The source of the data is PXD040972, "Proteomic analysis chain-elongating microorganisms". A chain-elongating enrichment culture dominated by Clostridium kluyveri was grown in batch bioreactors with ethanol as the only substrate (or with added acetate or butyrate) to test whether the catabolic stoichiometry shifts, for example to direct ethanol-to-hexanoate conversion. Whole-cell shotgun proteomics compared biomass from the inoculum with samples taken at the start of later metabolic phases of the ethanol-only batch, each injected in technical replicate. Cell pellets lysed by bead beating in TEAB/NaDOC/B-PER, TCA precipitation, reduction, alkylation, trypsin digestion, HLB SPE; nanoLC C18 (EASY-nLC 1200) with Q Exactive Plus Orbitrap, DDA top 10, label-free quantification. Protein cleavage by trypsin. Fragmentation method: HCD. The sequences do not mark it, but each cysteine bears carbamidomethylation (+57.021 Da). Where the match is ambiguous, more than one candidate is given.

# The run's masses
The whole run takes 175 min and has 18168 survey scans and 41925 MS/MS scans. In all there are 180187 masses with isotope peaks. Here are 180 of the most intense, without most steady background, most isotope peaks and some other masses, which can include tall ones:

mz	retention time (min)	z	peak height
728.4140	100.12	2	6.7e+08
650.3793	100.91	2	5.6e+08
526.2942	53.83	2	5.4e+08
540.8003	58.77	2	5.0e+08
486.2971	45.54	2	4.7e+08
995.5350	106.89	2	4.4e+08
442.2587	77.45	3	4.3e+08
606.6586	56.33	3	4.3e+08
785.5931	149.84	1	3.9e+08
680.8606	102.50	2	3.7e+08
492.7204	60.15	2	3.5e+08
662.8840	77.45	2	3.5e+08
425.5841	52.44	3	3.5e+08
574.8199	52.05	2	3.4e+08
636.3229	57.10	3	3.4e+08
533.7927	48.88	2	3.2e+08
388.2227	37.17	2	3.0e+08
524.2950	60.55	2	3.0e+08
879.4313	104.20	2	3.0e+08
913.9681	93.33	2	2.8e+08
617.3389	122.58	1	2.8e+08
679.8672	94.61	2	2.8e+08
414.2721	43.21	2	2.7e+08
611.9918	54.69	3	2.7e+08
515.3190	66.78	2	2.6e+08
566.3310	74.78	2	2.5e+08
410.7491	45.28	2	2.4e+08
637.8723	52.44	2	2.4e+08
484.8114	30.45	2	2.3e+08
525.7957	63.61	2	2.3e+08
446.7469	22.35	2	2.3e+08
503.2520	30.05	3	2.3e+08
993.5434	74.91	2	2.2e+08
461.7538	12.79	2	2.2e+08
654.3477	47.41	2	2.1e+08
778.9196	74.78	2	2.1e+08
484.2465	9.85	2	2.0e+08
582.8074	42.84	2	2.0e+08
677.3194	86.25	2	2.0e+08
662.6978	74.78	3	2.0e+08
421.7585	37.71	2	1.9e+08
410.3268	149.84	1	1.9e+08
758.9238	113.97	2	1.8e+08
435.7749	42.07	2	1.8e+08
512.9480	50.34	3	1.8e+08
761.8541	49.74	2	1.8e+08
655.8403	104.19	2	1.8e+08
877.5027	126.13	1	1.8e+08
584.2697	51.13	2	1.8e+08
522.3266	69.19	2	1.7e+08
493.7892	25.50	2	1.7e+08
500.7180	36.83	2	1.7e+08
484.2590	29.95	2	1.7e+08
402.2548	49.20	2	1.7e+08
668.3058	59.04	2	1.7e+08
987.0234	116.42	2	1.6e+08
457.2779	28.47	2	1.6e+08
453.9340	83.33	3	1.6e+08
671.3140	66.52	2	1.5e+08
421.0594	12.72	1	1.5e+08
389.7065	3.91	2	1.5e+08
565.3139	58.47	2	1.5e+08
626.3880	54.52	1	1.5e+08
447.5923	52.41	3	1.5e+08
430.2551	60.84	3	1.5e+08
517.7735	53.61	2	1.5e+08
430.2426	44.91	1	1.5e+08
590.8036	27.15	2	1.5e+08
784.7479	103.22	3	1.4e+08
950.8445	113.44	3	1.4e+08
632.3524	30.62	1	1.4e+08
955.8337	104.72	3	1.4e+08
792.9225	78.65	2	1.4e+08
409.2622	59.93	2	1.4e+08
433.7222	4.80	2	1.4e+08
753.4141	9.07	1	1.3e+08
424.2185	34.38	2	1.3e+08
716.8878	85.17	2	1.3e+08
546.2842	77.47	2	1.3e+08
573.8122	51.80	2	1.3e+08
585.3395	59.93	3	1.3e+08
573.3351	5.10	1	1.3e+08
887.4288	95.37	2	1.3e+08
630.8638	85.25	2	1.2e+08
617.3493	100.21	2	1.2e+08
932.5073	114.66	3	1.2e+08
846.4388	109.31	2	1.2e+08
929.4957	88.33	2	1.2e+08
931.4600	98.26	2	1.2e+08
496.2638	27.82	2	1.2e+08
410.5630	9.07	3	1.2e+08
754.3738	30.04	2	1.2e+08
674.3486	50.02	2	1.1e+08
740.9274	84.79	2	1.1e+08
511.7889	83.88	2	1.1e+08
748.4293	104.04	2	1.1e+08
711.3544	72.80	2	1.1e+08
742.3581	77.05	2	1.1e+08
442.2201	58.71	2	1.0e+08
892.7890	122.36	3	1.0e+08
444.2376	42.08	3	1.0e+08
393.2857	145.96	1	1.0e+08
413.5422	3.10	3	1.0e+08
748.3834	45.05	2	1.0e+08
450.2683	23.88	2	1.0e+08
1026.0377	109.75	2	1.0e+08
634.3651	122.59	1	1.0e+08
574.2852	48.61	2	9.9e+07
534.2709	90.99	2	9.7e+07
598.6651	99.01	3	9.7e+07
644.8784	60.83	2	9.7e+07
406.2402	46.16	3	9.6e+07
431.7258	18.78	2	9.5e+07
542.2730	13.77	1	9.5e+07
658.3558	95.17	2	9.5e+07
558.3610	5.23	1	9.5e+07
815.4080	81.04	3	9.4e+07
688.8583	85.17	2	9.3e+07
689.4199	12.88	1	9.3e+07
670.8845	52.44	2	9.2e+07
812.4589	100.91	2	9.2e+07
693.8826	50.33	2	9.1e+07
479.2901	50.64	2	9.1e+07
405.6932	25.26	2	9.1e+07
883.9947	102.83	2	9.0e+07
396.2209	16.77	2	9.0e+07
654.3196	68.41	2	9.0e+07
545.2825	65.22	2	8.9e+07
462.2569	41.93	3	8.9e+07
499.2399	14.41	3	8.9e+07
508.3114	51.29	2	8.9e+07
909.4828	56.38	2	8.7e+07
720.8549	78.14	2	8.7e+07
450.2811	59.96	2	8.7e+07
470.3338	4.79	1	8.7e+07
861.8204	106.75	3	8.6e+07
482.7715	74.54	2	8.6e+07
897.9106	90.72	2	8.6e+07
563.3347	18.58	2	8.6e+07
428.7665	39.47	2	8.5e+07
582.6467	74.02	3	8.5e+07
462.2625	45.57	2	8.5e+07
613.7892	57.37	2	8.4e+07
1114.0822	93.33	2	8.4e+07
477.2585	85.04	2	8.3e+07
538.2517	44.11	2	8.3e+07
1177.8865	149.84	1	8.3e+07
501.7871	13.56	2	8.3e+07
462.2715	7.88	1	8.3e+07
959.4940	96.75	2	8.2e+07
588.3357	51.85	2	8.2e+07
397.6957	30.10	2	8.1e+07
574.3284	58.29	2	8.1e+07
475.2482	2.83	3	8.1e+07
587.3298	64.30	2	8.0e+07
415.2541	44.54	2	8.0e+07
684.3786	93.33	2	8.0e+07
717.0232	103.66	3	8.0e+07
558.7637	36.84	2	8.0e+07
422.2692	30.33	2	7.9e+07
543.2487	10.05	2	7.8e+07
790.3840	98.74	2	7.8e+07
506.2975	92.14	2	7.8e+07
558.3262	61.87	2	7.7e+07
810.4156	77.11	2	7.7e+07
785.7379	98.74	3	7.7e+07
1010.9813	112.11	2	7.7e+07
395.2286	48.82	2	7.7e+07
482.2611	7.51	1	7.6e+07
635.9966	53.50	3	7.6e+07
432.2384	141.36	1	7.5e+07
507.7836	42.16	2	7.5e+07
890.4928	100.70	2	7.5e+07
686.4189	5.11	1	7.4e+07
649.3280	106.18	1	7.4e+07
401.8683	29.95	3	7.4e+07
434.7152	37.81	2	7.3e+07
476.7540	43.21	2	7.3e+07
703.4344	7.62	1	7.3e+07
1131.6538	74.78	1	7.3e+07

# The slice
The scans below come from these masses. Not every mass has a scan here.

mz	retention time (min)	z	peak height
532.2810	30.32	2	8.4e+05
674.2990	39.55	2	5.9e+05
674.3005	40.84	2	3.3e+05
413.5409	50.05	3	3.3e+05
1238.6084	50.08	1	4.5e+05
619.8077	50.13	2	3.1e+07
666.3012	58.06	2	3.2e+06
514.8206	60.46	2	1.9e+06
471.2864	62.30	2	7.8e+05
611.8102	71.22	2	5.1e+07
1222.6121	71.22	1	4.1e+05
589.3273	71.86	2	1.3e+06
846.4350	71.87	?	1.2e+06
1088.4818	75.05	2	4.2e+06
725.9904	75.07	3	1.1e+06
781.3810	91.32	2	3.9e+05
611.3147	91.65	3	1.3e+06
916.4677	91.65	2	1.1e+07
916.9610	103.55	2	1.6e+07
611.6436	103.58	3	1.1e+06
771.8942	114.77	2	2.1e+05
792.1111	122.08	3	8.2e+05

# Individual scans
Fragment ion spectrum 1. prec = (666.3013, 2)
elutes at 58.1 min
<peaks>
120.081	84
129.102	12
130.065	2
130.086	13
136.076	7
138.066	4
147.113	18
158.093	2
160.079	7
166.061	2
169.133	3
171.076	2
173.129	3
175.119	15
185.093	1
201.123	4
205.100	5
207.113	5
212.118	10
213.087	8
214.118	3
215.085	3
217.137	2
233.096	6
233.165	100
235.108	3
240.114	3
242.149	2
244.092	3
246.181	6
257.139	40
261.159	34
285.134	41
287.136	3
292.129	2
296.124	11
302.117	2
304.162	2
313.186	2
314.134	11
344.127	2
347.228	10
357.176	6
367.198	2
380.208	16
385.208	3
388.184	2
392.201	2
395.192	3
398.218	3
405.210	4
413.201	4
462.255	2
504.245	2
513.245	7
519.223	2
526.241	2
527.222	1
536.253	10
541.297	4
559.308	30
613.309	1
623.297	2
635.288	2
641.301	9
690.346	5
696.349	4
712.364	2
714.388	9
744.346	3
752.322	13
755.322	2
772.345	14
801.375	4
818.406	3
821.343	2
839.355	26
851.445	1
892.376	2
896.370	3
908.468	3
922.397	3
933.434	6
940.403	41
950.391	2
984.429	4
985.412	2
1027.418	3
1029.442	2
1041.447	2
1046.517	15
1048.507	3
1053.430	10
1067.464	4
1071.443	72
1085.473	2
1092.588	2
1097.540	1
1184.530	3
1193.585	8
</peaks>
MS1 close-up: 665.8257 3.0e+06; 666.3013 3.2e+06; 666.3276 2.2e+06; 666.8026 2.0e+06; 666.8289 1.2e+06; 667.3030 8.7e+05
Annotation:
m/z 175.119: y1
m/z 304.162: y2
m/z 405.210: y3
m/z 536.253: y4
m/z 752.322: y6
m/z 839.355: y7
m/z 940.403: y8
m/z 1071.443: y9
m/z 1184.530: y10
m/z 261.159: b2
m/z 392.201: b3
m/z 158.093: y1-17
m/z 287.136: y2-17
m/z 388.184: y3-17
m/z 519.223: y4-17
m/z 821.343: y7-18
m/z 922.397: y8-18
m/z 1053.430: y9-18
m/z 527.222: y9-18^2
m/z 233.165: a2
m/z 205.100: int(MT-28)
m/z 215.085: int(MT-18)
m/z 233.096: int(MT)
m/z 120.081: Imm-F
Sequence: FIMTSSEMTER
How sure: high, 99%
Probable second peptide in the scan: HFLDQMPDTVK (2+, m/z 665.83): y1 147.113, y2 246.181, b2 285.134, y3 347.228, b3 398.218, y4 462.255, b4 513.245, y5 559.308, b5 641.301, y6 690.346, b6 772.345, y7 818.406, y8 933.434, b8 984.429, y9 1046.517, b9 1085.473, y10 1193.585

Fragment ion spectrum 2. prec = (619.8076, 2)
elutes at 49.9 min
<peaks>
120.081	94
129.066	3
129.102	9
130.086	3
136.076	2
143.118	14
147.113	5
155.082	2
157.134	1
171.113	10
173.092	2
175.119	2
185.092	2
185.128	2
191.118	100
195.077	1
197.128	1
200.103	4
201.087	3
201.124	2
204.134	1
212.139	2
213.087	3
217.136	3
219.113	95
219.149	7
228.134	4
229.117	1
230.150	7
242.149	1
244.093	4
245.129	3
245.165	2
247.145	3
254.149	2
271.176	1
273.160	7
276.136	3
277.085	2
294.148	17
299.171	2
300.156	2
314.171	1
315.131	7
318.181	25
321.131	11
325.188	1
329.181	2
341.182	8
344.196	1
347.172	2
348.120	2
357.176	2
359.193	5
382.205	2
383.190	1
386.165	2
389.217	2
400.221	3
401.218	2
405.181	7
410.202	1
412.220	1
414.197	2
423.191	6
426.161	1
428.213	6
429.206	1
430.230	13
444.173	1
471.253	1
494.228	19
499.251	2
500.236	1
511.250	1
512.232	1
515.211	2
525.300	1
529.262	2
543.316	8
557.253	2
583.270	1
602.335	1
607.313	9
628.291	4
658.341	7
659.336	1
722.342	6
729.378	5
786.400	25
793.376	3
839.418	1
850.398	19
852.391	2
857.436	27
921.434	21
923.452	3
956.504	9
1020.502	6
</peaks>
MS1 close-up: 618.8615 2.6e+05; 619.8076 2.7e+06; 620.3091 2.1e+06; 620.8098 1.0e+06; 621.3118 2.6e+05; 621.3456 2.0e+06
Annotation:
m/z 147.113: y1
m/z 294.148: y2
m/z 423.191: y3
m/z 494.228: y4
m/z 607.313: y5
m/z 722.342: y6
m/z 793.376: y7
m/z 850.398: y8
m/z 921.434: y9
m/z 1020.502: y10
m/z 219.113: b2
m/z 318.181: b3
m/z 389.217: b4
m/z 129.102: y1-18
m/z 130.086: y1-17
m/z 230.150: y2-64
m/z 276.136: y2-18
m/z 359.193: y3-64
m/z 405.181: y3-18
m/z 430.230: y4-64
m/z 543.316: y5-64
m/z 658.341: y6-64
m/z 729.378: y7-64
m/z 786.400: y8-64
m/z 857.436: y9-64
m/z 956.504: y10-64
m/z 191.118: a2
m/z 129.066: int(AG)
m/z 143.118: int(VA-28)
m/z 157.134: int(IA-28)
m/z 171.113: int(VA)
m/z 173.092: int(AE-28)
m/z 185.128: int(IA)
m/z 200.103: int(AGA)
m/z 201.087: int(AE)
m/z 201.124: int(DI-28)
m/z 219.149: int(FV-28)
m/z 228.134: int(VAG)
m/z 229.117: int(DI)
m/z 244.093: int(GAD)
m/z 247.145: int(FV)
m/z 277.085: int(EM[Oxidation])
m/z 299.171: int(VAGA)
m/z 300.156: int(ADI)
m/z 314.171: int(IAE)
m/z 315.131: int(AGAD)
m/z 348.120: int(AEM[Oxidation])
m/z 357.176: int(GADI)
m/z 120.081: Imm-F
Sequence: AFVAGADIAEM[Oxidation]K
How sure: high, 99%

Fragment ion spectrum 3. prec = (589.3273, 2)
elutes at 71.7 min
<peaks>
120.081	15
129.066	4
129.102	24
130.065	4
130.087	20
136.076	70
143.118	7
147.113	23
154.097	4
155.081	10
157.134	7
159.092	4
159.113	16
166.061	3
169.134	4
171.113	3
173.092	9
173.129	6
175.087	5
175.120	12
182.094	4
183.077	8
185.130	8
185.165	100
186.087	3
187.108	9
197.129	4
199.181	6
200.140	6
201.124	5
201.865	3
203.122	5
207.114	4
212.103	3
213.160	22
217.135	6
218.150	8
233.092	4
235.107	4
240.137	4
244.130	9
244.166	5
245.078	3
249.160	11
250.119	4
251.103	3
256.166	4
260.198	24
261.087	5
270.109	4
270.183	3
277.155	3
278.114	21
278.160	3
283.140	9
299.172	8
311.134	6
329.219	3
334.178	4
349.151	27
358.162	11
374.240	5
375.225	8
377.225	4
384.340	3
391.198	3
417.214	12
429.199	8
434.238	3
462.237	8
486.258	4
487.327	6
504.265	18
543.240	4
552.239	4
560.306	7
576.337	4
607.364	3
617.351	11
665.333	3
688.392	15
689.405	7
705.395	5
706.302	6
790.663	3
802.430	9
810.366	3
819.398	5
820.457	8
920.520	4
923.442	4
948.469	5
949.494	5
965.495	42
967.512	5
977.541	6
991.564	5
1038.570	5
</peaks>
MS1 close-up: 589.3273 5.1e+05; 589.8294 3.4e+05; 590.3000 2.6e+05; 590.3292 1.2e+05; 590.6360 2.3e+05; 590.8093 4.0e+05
Annotation:
m/z 147.113: y1
m/z 260.198: y2
m/z 375.225: y3
m/z 504.265: y4
m/z 617.351: y5
m/z 688.392: y6
m/z 802.430: y7
m/z 965.495: y8
m/z 213.160: b2
m/z 129.102: y1-18
m/z 130.087: y1-17
m/z 486.258: y4-18
m/z 948.469: y8-17
m/z 185.165: a2
m/z 157.134: int(AI-28)
m/z 185.130: int(AI)
m/z 186.087: int(NA)
m/z 245.078: int(ED)
m/z 249.160: int(IY-28)
m/z 250.119: int(YN-28)
m/z 277.155: int(IY)
m/z 278.114: int(YN)
m/z 299.172: int(NAI)
m/z 349.151: int(YNA)
m/z 358.162: int(IED)
m/z 391.198: int(IYN)
m/z 429.199: int(AIED)
m/z 462.237: int(IYNA)
m/z 136.076: Imm-Y
Sequence: VIYNAIEDIK
How sure: high, 99%

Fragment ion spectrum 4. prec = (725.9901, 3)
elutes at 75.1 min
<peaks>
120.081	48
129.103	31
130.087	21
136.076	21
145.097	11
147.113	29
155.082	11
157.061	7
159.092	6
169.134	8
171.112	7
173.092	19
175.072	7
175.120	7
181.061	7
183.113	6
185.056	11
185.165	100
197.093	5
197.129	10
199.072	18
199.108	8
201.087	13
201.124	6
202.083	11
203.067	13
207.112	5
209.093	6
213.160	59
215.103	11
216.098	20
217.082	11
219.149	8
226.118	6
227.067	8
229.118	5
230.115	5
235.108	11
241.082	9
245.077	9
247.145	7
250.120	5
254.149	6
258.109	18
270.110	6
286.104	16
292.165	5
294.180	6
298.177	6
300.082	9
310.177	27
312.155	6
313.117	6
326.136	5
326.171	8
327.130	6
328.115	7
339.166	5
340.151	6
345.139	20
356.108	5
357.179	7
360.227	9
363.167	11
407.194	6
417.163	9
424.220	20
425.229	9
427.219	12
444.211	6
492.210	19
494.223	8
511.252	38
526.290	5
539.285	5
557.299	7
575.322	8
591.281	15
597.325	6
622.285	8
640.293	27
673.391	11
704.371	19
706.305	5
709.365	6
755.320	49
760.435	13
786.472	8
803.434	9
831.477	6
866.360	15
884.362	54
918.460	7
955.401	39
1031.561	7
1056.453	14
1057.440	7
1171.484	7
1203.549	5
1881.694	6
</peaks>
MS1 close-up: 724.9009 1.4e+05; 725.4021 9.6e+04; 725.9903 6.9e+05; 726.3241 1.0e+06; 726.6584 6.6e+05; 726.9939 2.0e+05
Annotation:
m/z 147.113: y1
m/z 310.177: y2
m/z 424.220: y3
m/z 511.252: y4
m/z 640.293: y5
m/z 755.320: y6
m/z 884.362: y7
m/z 955.401: y8
m/z 1056.453: y9
m/z 1171.484: y10
m/z 213.160: b2
m/z 360.227: b3
m/z 575.322: b5
m/z 704.371: b6
m/z 803.434: b7
m/z 918.460: b8
m/z 129.103: y1-18
m/z 130.087: y1-17
m/z 292.165: y2-18
m/z 407.194: y3-17
m/z 494.223: y4-17
m/z 622.285: y5-18
m/z 866.360: y7-18
m/z 1203.549: b11-18
m/z 185.165: a2
m/z 145.097: int(TA-28)
m/z 155.082: int(TA-18)
m/z 173.092: int(TA)
m/z 175.072: int(DS-28)
m/z 185.056: int(DS-18)
m/z 199.072: int(DT-18)
m/z 201.087: int(AE)
m/z 201.124: int(EV-28)
m/z 202.083: int(SN)
m/z 203.067: int(DS)
m/z 207.112: int(FS-28)
m/z 215.103: int(VD)
m/z 216.098: int(SQ)
m/z 217.082: int(DT)
m/z 219.149: int(VF-28)
m/z 227.067: int(ED-18)
m/z 229.118: int(EV)
m/z 230.115: int(QE-28)
m/z 235.108: int(FS)
m/z 245.077: int(ED)
m/z 247.145: int(VF)
m/z 258.109: int(QE)
m/z 327.130: int(SQE-18)
m/z 339.166: int(QEV-18)
m/z 345.139: int(SQE)
m/z 357.179: int(QEV)
m/z 363.167: int(FSQ)
m/z 417.163: int(VDSD)
m/z 444.211: int(SQEV)
m/z 492.210: int(FSQE)
m/z 120.081: Imm-F
m/z 136.076: Imm-Y
Sequence: IVFSQEVDSDTAEDESNYK
How sure: high, 99%

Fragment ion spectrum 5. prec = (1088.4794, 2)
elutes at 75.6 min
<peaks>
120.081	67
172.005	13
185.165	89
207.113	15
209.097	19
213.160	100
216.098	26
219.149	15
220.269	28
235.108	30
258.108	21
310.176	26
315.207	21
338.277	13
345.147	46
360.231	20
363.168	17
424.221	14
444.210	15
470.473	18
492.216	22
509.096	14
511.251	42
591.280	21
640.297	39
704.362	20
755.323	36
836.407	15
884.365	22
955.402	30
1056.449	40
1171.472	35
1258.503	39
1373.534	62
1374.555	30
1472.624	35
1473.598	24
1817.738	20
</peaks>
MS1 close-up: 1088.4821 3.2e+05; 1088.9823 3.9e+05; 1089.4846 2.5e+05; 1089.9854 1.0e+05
The same neutral mass as scan 4, in a different charge state. The peaks in common include that scan's y3, y4, y5, y6, y7, y8, y9 and y10.
Annotation:
m/z 310.176: y2
m/z 424.221: y3
m/z 511.251: y4
m/z 640.297: y5
m/z 755.323: y6
m/z 884.365: y7
m/z 955.402: y8
m/z 1056.449: y9
m/z 1171.472: y10
m/z 1258.503: y11
m/z 1373.534: y12
m/z 213.160: b2
m/z 360.231: b3
m/z 704.362: b6
m/z 185.165: a2
m/z 207.113: int(FS-28)
m/z 216.098: int(SQ)
m/z 235.108: int(FS)
m/z 258.108: int(QE)
m/z 363.168: int(FSQ)
m/z 444.210: int(SQEV)
m/z 120.081: Imm-F
Sequence: IVFSQEVDSDTAEDESNYK
How sure: high, 99%

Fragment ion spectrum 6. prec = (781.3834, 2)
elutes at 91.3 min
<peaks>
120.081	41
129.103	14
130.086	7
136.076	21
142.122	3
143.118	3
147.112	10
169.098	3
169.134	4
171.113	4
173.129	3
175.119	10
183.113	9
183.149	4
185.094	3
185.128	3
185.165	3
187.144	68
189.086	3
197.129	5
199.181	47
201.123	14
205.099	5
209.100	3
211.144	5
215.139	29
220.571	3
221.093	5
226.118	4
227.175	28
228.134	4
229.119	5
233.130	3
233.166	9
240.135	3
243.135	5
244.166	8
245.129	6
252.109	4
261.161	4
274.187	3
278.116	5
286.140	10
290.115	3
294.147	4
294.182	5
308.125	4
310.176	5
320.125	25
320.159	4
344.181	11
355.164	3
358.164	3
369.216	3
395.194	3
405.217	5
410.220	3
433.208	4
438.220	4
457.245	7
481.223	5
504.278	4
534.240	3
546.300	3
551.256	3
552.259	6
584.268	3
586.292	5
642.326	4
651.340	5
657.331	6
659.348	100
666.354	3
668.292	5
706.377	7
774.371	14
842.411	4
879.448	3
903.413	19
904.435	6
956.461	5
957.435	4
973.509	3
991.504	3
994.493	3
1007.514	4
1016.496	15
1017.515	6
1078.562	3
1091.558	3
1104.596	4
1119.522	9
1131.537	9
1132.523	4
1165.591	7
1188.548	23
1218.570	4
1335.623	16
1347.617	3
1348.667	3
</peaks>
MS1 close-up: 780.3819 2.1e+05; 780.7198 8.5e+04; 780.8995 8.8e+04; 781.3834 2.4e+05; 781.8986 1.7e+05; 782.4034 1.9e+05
Annotation:
m/z 147.112: y1
m/z 294.182: y2
m/z 457.245: y3
m/z 586.292: y4
m/z 657.331: y5
m/z 842.411: y7
m/z 956.461: y8
m/z 1119.522: y9
m/z 1218.570: y10
m/z 1347.617: y11
m/z 215.139: b2
m/z 344.181: b3
m/z 129.103: y1-18
m/z 130.086: y1-17
m/z 551.256: y9-18^2
m/z 197.129: b2-18
m/z 187.144: a2
m/z 120.081: Imm-F
m/z 136.076: Imm-Y
Sequence: TIEVYNNAAEYFK
How sure: high, 99%

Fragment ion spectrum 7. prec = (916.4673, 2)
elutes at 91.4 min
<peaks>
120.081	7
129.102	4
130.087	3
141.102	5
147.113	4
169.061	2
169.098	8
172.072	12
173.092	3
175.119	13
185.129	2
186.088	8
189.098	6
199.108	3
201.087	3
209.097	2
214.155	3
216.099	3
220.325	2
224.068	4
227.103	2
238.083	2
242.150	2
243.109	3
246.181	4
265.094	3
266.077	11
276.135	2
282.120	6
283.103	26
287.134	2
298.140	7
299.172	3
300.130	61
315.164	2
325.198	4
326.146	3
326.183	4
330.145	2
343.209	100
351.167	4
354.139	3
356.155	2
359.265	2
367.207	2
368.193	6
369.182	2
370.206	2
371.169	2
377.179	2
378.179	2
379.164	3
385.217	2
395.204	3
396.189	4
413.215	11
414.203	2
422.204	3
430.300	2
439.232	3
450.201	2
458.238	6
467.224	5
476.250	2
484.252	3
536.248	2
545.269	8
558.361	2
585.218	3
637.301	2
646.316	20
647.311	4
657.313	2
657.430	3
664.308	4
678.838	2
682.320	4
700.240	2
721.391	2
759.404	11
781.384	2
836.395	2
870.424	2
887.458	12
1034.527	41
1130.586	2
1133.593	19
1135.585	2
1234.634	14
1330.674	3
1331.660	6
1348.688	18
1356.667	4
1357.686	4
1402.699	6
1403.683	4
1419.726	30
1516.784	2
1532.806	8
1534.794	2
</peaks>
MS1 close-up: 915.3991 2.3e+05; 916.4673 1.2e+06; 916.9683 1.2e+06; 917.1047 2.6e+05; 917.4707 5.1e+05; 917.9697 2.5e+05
Annotation:
m/z 175.119: y1
m/z 343.209: y3
m/z 458.238: y4
m/z 545.269: y5
m/z 646.316: y6
m/z 759.404: y7
m/z 887.458: y8
m/z 1034.527: y9
m/z 1133.593: y10
m/z 1234.634: y11
m/z 1348.688: y12
m/z 1419.726: y13
m/z 1532.806: y14
m/z 172.072: b2
m/z 300.130: b3
m/z 413.215: b4
m/z 484.252: b5
m/z 325.198: y3-18
m/z 326.183: y3-17
m/z 870.424: y8-17
m/z 1330.674: y12-18
m/z 1331.660: y12-17
m/z 1402.699: y13-17
m/z 282.120: b3-18
m/z 283.103: b3-17
m/z 395.204: b4-18
m/z 396.189: b4-17
m/z 467.224: b5-17
m/z 682.320: b7-17
m/z 781.384: b8-17
m/z 1357.686: b13-17
m/z 385.217: a4
m/z 141.102: int(PA-28)
m/z 169.098: int(PA)
m/z 185.129: int(IA)
m/z 186.088: int(GQ)
m/z 214.155: int(QI-28)
m/z 216.099: int(NT)
m/z 242.150: int(QI)
m/z 276.135: int(FQ)
m/z 287.134: int(ANT)
m/z 299.172: int(GQI)
m/z 315.164: int(NTV)
m/z 370.206: int(GQIA)
m/z 476.250: int(TVFQ)
m/z 120.081: Imm-F
Sequence: NGQIANTVFQITSDPAR
How sure: high, 99%

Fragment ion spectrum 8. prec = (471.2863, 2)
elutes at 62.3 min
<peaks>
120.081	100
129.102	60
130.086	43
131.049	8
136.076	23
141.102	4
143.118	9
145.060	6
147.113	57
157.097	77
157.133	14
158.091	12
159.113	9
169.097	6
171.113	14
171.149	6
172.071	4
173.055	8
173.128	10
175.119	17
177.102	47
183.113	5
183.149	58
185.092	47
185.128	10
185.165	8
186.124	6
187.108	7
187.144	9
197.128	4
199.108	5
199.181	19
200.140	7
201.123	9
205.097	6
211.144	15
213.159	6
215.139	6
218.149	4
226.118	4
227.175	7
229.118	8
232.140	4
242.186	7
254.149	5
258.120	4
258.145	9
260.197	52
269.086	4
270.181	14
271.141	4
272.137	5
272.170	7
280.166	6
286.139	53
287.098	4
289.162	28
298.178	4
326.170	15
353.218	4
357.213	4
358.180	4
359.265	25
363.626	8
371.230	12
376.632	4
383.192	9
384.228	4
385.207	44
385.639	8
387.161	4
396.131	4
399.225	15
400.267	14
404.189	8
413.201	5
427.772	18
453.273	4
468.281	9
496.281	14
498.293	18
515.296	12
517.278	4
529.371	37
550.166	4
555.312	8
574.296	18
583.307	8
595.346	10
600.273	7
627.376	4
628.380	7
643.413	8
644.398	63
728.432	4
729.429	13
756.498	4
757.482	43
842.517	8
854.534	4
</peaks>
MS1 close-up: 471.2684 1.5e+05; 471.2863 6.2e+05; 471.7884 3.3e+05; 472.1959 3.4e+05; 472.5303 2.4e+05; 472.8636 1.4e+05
Annotation:
m/z 147.113: y1
m/z 260.197: y2
m/z 359.265: y3
m/z 529.371: y5
m/z 644.398: y6
m/z 757.482: y7
m/z 854.534: y8
m/z 427.772: y8^2
m/z 185.092: b2
m/z 298.178: b3
m/z 413.201: b4
m/z 583.307: b6
m/z 129.102: y1-18
m/z 130.086: y1-17
m/z 242.186: y2-18
m/z 627.376: y6-17
m/z 280.166: b3-18
m/z 157.097: a2
m/z 270.181: a3
m/z 385.207: a4
m/z 555.312: a6
m/z 286.139: int(IDG)
m/z 326.170: int(PID)
m/z 383.192: int(PIDG)
m/z 399.225: int(IDGI)
m/z 595.346: int(PIDGIV)
Sequence: SPIDGIVIK
How sure: high, 99%

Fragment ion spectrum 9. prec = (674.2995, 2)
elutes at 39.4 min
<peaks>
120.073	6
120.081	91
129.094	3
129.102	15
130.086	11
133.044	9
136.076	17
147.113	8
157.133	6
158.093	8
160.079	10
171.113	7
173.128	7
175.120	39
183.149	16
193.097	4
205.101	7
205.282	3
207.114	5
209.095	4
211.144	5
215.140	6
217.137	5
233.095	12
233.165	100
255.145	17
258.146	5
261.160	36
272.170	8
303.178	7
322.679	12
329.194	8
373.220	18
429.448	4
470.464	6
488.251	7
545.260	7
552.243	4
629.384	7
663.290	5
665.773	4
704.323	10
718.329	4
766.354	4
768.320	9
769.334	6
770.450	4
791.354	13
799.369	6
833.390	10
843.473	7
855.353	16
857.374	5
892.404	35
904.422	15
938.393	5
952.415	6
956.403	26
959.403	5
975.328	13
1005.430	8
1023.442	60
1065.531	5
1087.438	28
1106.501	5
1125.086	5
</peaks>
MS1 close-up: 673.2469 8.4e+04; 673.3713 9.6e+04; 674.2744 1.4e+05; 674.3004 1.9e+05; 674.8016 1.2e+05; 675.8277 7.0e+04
Compared with scan 1, this peptide measures about 16.00 Da heavier. The peaks in common include that scan's b2 and y1. Shifted by that mass: scan 1's y4 to 552.243, y6 to 768.320, y7 to 855.353, y8 to 956.403, y9 to 1087.438.
Annotation:
m/z 175.120: y1
m/z 552.243: y4
m/z 768.320: y6
m/z 855.353: y7
m/z 956.403: y8
m/z 1087.438: y9
m/z 261.160: b2
m/z 158.093: y1-17
m/z 704.323: y6-64
m/z 791.354: y7-64
m/z 892.404: y8-64
m/z 938.393: y8-18
m/z 1023.442: y9-64
m/z 233.165: a2
m/z 205.101: int(MT-28)
m/z 233.095: int(MT)
m/z 120.081: Imm-F
Sequence: FIMTSSEM[Oxidation]TER
How sure: high, 99%

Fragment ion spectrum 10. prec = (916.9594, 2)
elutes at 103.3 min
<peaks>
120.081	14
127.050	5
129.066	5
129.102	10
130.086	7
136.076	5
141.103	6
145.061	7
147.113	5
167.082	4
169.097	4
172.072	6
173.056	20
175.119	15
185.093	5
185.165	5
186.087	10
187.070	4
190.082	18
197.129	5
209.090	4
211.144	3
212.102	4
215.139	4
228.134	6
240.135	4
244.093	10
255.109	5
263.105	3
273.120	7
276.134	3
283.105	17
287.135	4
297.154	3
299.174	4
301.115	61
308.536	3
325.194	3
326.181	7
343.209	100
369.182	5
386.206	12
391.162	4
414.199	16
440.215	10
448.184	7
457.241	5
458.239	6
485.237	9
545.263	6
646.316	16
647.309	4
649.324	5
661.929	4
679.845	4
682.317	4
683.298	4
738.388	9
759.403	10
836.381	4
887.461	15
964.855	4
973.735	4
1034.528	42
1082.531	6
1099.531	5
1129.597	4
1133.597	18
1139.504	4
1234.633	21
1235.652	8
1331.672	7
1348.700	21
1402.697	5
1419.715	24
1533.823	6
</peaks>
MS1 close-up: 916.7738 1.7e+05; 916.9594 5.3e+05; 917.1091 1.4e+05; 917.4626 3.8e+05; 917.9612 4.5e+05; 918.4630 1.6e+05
Against scan 7, the neutral mass is about 0.98 Da heavier. Recurring here: scan 7's y6, y7, y8, y9, y10, y11, y12 and y13. Shifted by that mass: that scan's b2 to 173.056, b3 to 301.115, b4 to 414.199, b5 to 485.237.
Annotation:
m/z 175.119: y1
m/z 343.209: y3
m/z 458.239: y4
m/z 545.263: y5
m/z 646.316: y6
m/z 759.403: y7
m/z 887.461: y8
m/z 1034.528: y9
m/z 1133.597: y10
m/z 1234.633: y11
m/z 1348.700: y12
m/z 1419.715: y13
m/z 173.056: b2
m/z 301.115: b3
m/z 414.199: b4
m/z 485.237: b5
m/z 326.181: y3-17
m/z 1331.672: y12-17
m/z 1402.697: y13-17
m/z 283.105: b3-18
m/z 682.317: b7-18
m/z 683.298: b7-17
m/z 145.061: a2
m/z 273.120: a3
m/z 386.206: a4
m/z 457.241: a5
m/z 141.103: int(PA-28)
m/z 169.097: int(PA)
m/z 186.087: int(GQ)
m/z 197.129: int(IT-18)
m/z 215.139: int(IT)
m/z 276.134: int(FQ)
m/z 287.135: int(ANT)
m/z 299.174: int(GQI)
m/z 120.081: Imm-F
Sequence: N[Deamidated]GQIANTVFQITSDPAR
How sure: fairly high, 95%

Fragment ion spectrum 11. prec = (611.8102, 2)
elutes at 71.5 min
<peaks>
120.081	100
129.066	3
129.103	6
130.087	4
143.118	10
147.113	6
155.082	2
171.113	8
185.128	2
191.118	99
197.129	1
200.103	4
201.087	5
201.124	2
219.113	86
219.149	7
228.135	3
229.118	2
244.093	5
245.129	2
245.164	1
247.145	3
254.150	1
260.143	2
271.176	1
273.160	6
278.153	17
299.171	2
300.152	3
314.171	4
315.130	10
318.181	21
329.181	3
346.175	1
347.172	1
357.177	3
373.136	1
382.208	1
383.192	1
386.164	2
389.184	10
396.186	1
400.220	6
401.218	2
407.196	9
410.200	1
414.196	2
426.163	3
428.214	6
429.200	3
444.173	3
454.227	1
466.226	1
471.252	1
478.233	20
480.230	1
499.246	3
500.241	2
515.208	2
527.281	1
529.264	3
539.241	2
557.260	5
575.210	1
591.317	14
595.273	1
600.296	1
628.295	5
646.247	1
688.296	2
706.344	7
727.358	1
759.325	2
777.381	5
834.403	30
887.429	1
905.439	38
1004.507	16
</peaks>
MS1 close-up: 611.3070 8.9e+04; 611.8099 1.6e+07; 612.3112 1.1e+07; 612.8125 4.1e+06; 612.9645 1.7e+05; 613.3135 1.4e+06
Against scan 2, the neutral mass is about 15.99 Da lighter. Recurring here: that scan's b2, b3 and y1. Shifted by that mass: scan 2's y2 to 278.153, y3 to 407.196, y4 to 478.233, y5 to 591.317, y6 to 706.344.
Annotation:
m/z 147.113: y1
m/z 278.153: y2
m/z 407.196: y3
m/z 478.233: y4
m/z 591.317: y5
m/z 706.344: y6
m/z 777.381: y7
m/z 834.403: y8
m/z 905.439: y9
m/z 1004.507: y10
m/z 219.113: b2
m/z 318.181: b3
m/z 129.103: y1-18
m/z 130.087: y1-17
m/z 260.143: y2-18
m/z 389.184: y3-18
m/z 887.429: y9-18
m/z 191.118: a2
m/z 129.066: int(AG)
m/z 143.118: int(VA-28)
m/z 171.113: int(VA)
m/z 185.128: int(IA)
m/z 200.103: int(AGA)
m/z 201.087: int(AE)
m/z 201.124: int(DI-28)
m/z 219.149: int(FV-28)
m/z 228.135: int(VAG)
m/z 229.118: int(DI)
m/z 244.093: int(GAD)
m/z 247.145: int(FV)
m/z 299.171: int(VAGA)
m/z 314.171: int(IAE)
m/z 315.130: int(AGAD)
m/z 357.177: int(GADI)
m/z 429.200: int(DIAE)
m/z 120.081: Imm-F
Sequence: AFVAGADIAEMK
How sure: high, 99%

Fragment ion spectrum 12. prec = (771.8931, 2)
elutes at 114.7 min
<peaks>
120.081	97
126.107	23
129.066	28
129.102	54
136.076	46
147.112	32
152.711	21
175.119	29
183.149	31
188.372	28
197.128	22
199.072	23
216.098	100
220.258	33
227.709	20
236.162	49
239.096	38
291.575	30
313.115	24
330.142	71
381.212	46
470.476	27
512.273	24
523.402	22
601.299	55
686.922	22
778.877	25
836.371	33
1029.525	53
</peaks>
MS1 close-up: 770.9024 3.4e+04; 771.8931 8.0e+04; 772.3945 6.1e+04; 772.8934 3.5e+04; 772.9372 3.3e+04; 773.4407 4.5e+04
Annotation:
m/z 147.112: y1
m/z 381.212: y3
m/z 1029.525: y9
m/z 216.098: b2
m/z 330.142: b3
m/z 601.299: b6
m/z 129.102: y1-18
m/z 199.072: b2-17
m/z 313.115: b3-17
m/z 120.081: Imm-F
m/z 136.076: Imm-Y
Sequence: TNNLASILDGYFSK
How sure: fairly high, 90%

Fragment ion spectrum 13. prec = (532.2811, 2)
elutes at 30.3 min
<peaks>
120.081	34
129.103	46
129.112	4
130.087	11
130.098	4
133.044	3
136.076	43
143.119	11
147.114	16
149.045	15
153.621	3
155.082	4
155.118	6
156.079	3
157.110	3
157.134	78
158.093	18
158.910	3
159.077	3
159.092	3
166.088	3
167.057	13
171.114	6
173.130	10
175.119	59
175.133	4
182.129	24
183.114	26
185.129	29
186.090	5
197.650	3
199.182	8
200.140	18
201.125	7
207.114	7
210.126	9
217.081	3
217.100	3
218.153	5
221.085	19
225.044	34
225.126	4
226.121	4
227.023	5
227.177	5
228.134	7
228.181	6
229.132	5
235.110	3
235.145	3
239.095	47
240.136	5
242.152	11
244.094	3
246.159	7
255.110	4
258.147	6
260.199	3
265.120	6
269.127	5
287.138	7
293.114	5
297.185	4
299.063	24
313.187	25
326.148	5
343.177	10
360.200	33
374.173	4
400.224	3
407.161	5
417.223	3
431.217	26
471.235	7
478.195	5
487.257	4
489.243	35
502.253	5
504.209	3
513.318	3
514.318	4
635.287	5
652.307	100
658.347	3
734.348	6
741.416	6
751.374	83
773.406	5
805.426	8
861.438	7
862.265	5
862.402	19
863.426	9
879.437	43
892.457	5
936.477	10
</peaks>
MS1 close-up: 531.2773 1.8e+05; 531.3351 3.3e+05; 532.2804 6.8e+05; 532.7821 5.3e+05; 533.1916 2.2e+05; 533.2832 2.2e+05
Annotation:
m/z 175.119: y1
m/z 246.159: y2
m/z 360.200: y3
m/z 489.243: y4
m/z 652.307: y5
m/z 751.374: y6
m/z 879.437: y7
m/z 185.129: b2
m/z 313.187: b3
m/z 157.110: y1-18
m/z 158.093: y1-17
m/z 229.132: y2-17
m/z 343.177: y3-17
m/z 471.235: y4-18
m/z 734.348: y6-17
m/z 862.402: y7-17
m/z 431.217: y7-18^2
m/z 157.134: a2
m/z 186.090: int(NA)
m/z 200.140: int(QV-28)
m/z 228.134: int(QV)
m/z 242.152: int(LQ)
m/z 244.094: int(EN)
m/z 265.120: int(YE-28)
m/z 293.114: int(YE)
m/z 478.195: int(YENA)
m/z 136.076: Imm-Y
Sequence: ALQVYENAR
How sure: high, 99%

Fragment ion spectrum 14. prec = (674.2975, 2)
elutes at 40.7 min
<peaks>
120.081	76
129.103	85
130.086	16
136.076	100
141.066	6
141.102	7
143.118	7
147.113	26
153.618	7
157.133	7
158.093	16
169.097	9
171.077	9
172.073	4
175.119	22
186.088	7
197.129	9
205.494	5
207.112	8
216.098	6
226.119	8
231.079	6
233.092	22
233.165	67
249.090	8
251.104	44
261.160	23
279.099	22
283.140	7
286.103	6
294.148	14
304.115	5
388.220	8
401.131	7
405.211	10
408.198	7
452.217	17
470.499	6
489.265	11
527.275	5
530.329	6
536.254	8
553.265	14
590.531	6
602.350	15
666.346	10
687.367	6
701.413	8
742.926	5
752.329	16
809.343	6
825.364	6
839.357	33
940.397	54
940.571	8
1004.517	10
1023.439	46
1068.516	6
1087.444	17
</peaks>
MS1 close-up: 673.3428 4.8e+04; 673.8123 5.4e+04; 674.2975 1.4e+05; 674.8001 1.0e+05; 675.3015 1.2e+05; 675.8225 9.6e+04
Same precursor as scan 9. A modification may sit on another residue here, which would move the fragments between the two sites. Shared peaks include scan 9's b2, y1 and y9.
Annotation:
m/z 175.119: y1
m/z 405.211: y3
m/z 536.254: y4
m/z 752.329: y6
m/z 839.357: y7
m/z 940.397: y8
m/z 1087.444: y9
m/z 261.160: b2
m/z 408.198: b3
m/z 158.093: y1-17
m/z 1023.439: y9-64
m/z 233.165: a2
m/z 286.103: int(SSE-18)
m/z 304.115: int(SSE)
m/z 120.081: Imm-F
Sequence: FIM[Oxidation]TSSEMTER
How sure: high, 99%

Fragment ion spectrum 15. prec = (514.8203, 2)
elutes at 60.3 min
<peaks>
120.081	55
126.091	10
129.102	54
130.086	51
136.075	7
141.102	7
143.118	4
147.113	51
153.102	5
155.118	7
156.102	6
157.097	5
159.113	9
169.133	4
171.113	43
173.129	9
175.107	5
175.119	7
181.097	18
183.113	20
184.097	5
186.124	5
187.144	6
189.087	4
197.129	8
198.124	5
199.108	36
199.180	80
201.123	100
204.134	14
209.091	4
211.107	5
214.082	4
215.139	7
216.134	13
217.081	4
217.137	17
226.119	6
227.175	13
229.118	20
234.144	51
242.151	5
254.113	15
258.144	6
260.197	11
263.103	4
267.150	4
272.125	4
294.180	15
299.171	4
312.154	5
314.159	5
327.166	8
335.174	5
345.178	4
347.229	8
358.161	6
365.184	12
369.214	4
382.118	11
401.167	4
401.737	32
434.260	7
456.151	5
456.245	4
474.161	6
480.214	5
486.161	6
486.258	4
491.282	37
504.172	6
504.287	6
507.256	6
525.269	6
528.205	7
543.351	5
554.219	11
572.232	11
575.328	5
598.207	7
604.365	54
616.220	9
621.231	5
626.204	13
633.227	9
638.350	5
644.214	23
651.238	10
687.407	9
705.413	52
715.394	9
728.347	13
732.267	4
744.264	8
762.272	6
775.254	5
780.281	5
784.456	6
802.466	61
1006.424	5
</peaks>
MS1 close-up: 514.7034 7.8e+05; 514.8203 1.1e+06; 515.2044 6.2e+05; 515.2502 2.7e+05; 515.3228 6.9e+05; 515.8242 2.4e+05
Annotation:
m/z 147.113: y1
m/z 260.197: y2
m/z 347.229: y3
m/z 434.260: y4
m/z 491.282: y5
m/z 604.365: y6
m/z 705.413: y7
m/z 802.466: y8
m/z 401.737: y8^2
m/z 227.175: b2
m/z 129.102: y1-18
m/z 130.086: y1-17
m/z 687.407: y7-18
m/z 784.456: y8-18
m/z 199.180: a2
m/z 258.144: int(IGS)
m/z 345.178: int(IGSS)
m/z 369.214: int(PTIG)
m/z 456.245: int(PTIGS)
Sequence: LIPTIGSSIK
How sure: high, 99%

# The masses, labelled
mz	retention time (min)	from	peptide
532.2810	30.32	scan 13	ALQVYENAR
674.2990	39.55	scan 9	FIMTSSEM[Oxidation]TER
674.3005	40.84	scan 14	FIM[Oxidation]TSSEMTER
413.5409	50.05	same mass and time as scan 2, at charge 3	AFVAGADIAEM[Oxidation]K
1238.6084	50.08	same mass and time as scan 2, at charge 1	AFVAGADIAEM[Oxidation]K
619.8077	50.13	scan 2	AFVAGADIAEM[Oxidation]K
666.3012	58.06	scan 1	FIMTSSEMTER
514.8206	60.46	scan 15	LIPTIGSSIK
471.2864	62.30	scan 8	SPIDGIVIK
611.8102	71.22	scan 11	AFVAGADIAEMK
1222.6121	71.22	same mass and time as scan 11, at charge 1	AFVAGADIAEMK
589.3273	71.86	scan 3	VIYNAIEDIK
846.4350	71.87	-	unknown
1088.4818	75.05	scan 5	IVFSQEVDSDTAEDESNYK
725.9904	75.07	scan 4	IVFSQEVDSDTAEDESNYK
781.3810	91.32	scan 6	TIEVYNNAAEYFK
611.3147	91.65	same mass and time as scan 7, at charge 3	NGQIANTVFQITSDPAR
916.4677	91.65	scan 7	NGQIANTVFQITSDPAR
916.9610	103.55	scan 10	N[Deamidated]GQIANTVFQITSDPAR
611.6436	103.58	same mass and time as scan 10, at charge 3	N[Deamidated]GQIANTVFQITSDPAR
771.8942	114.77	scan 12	TNNLASILDGYFSK
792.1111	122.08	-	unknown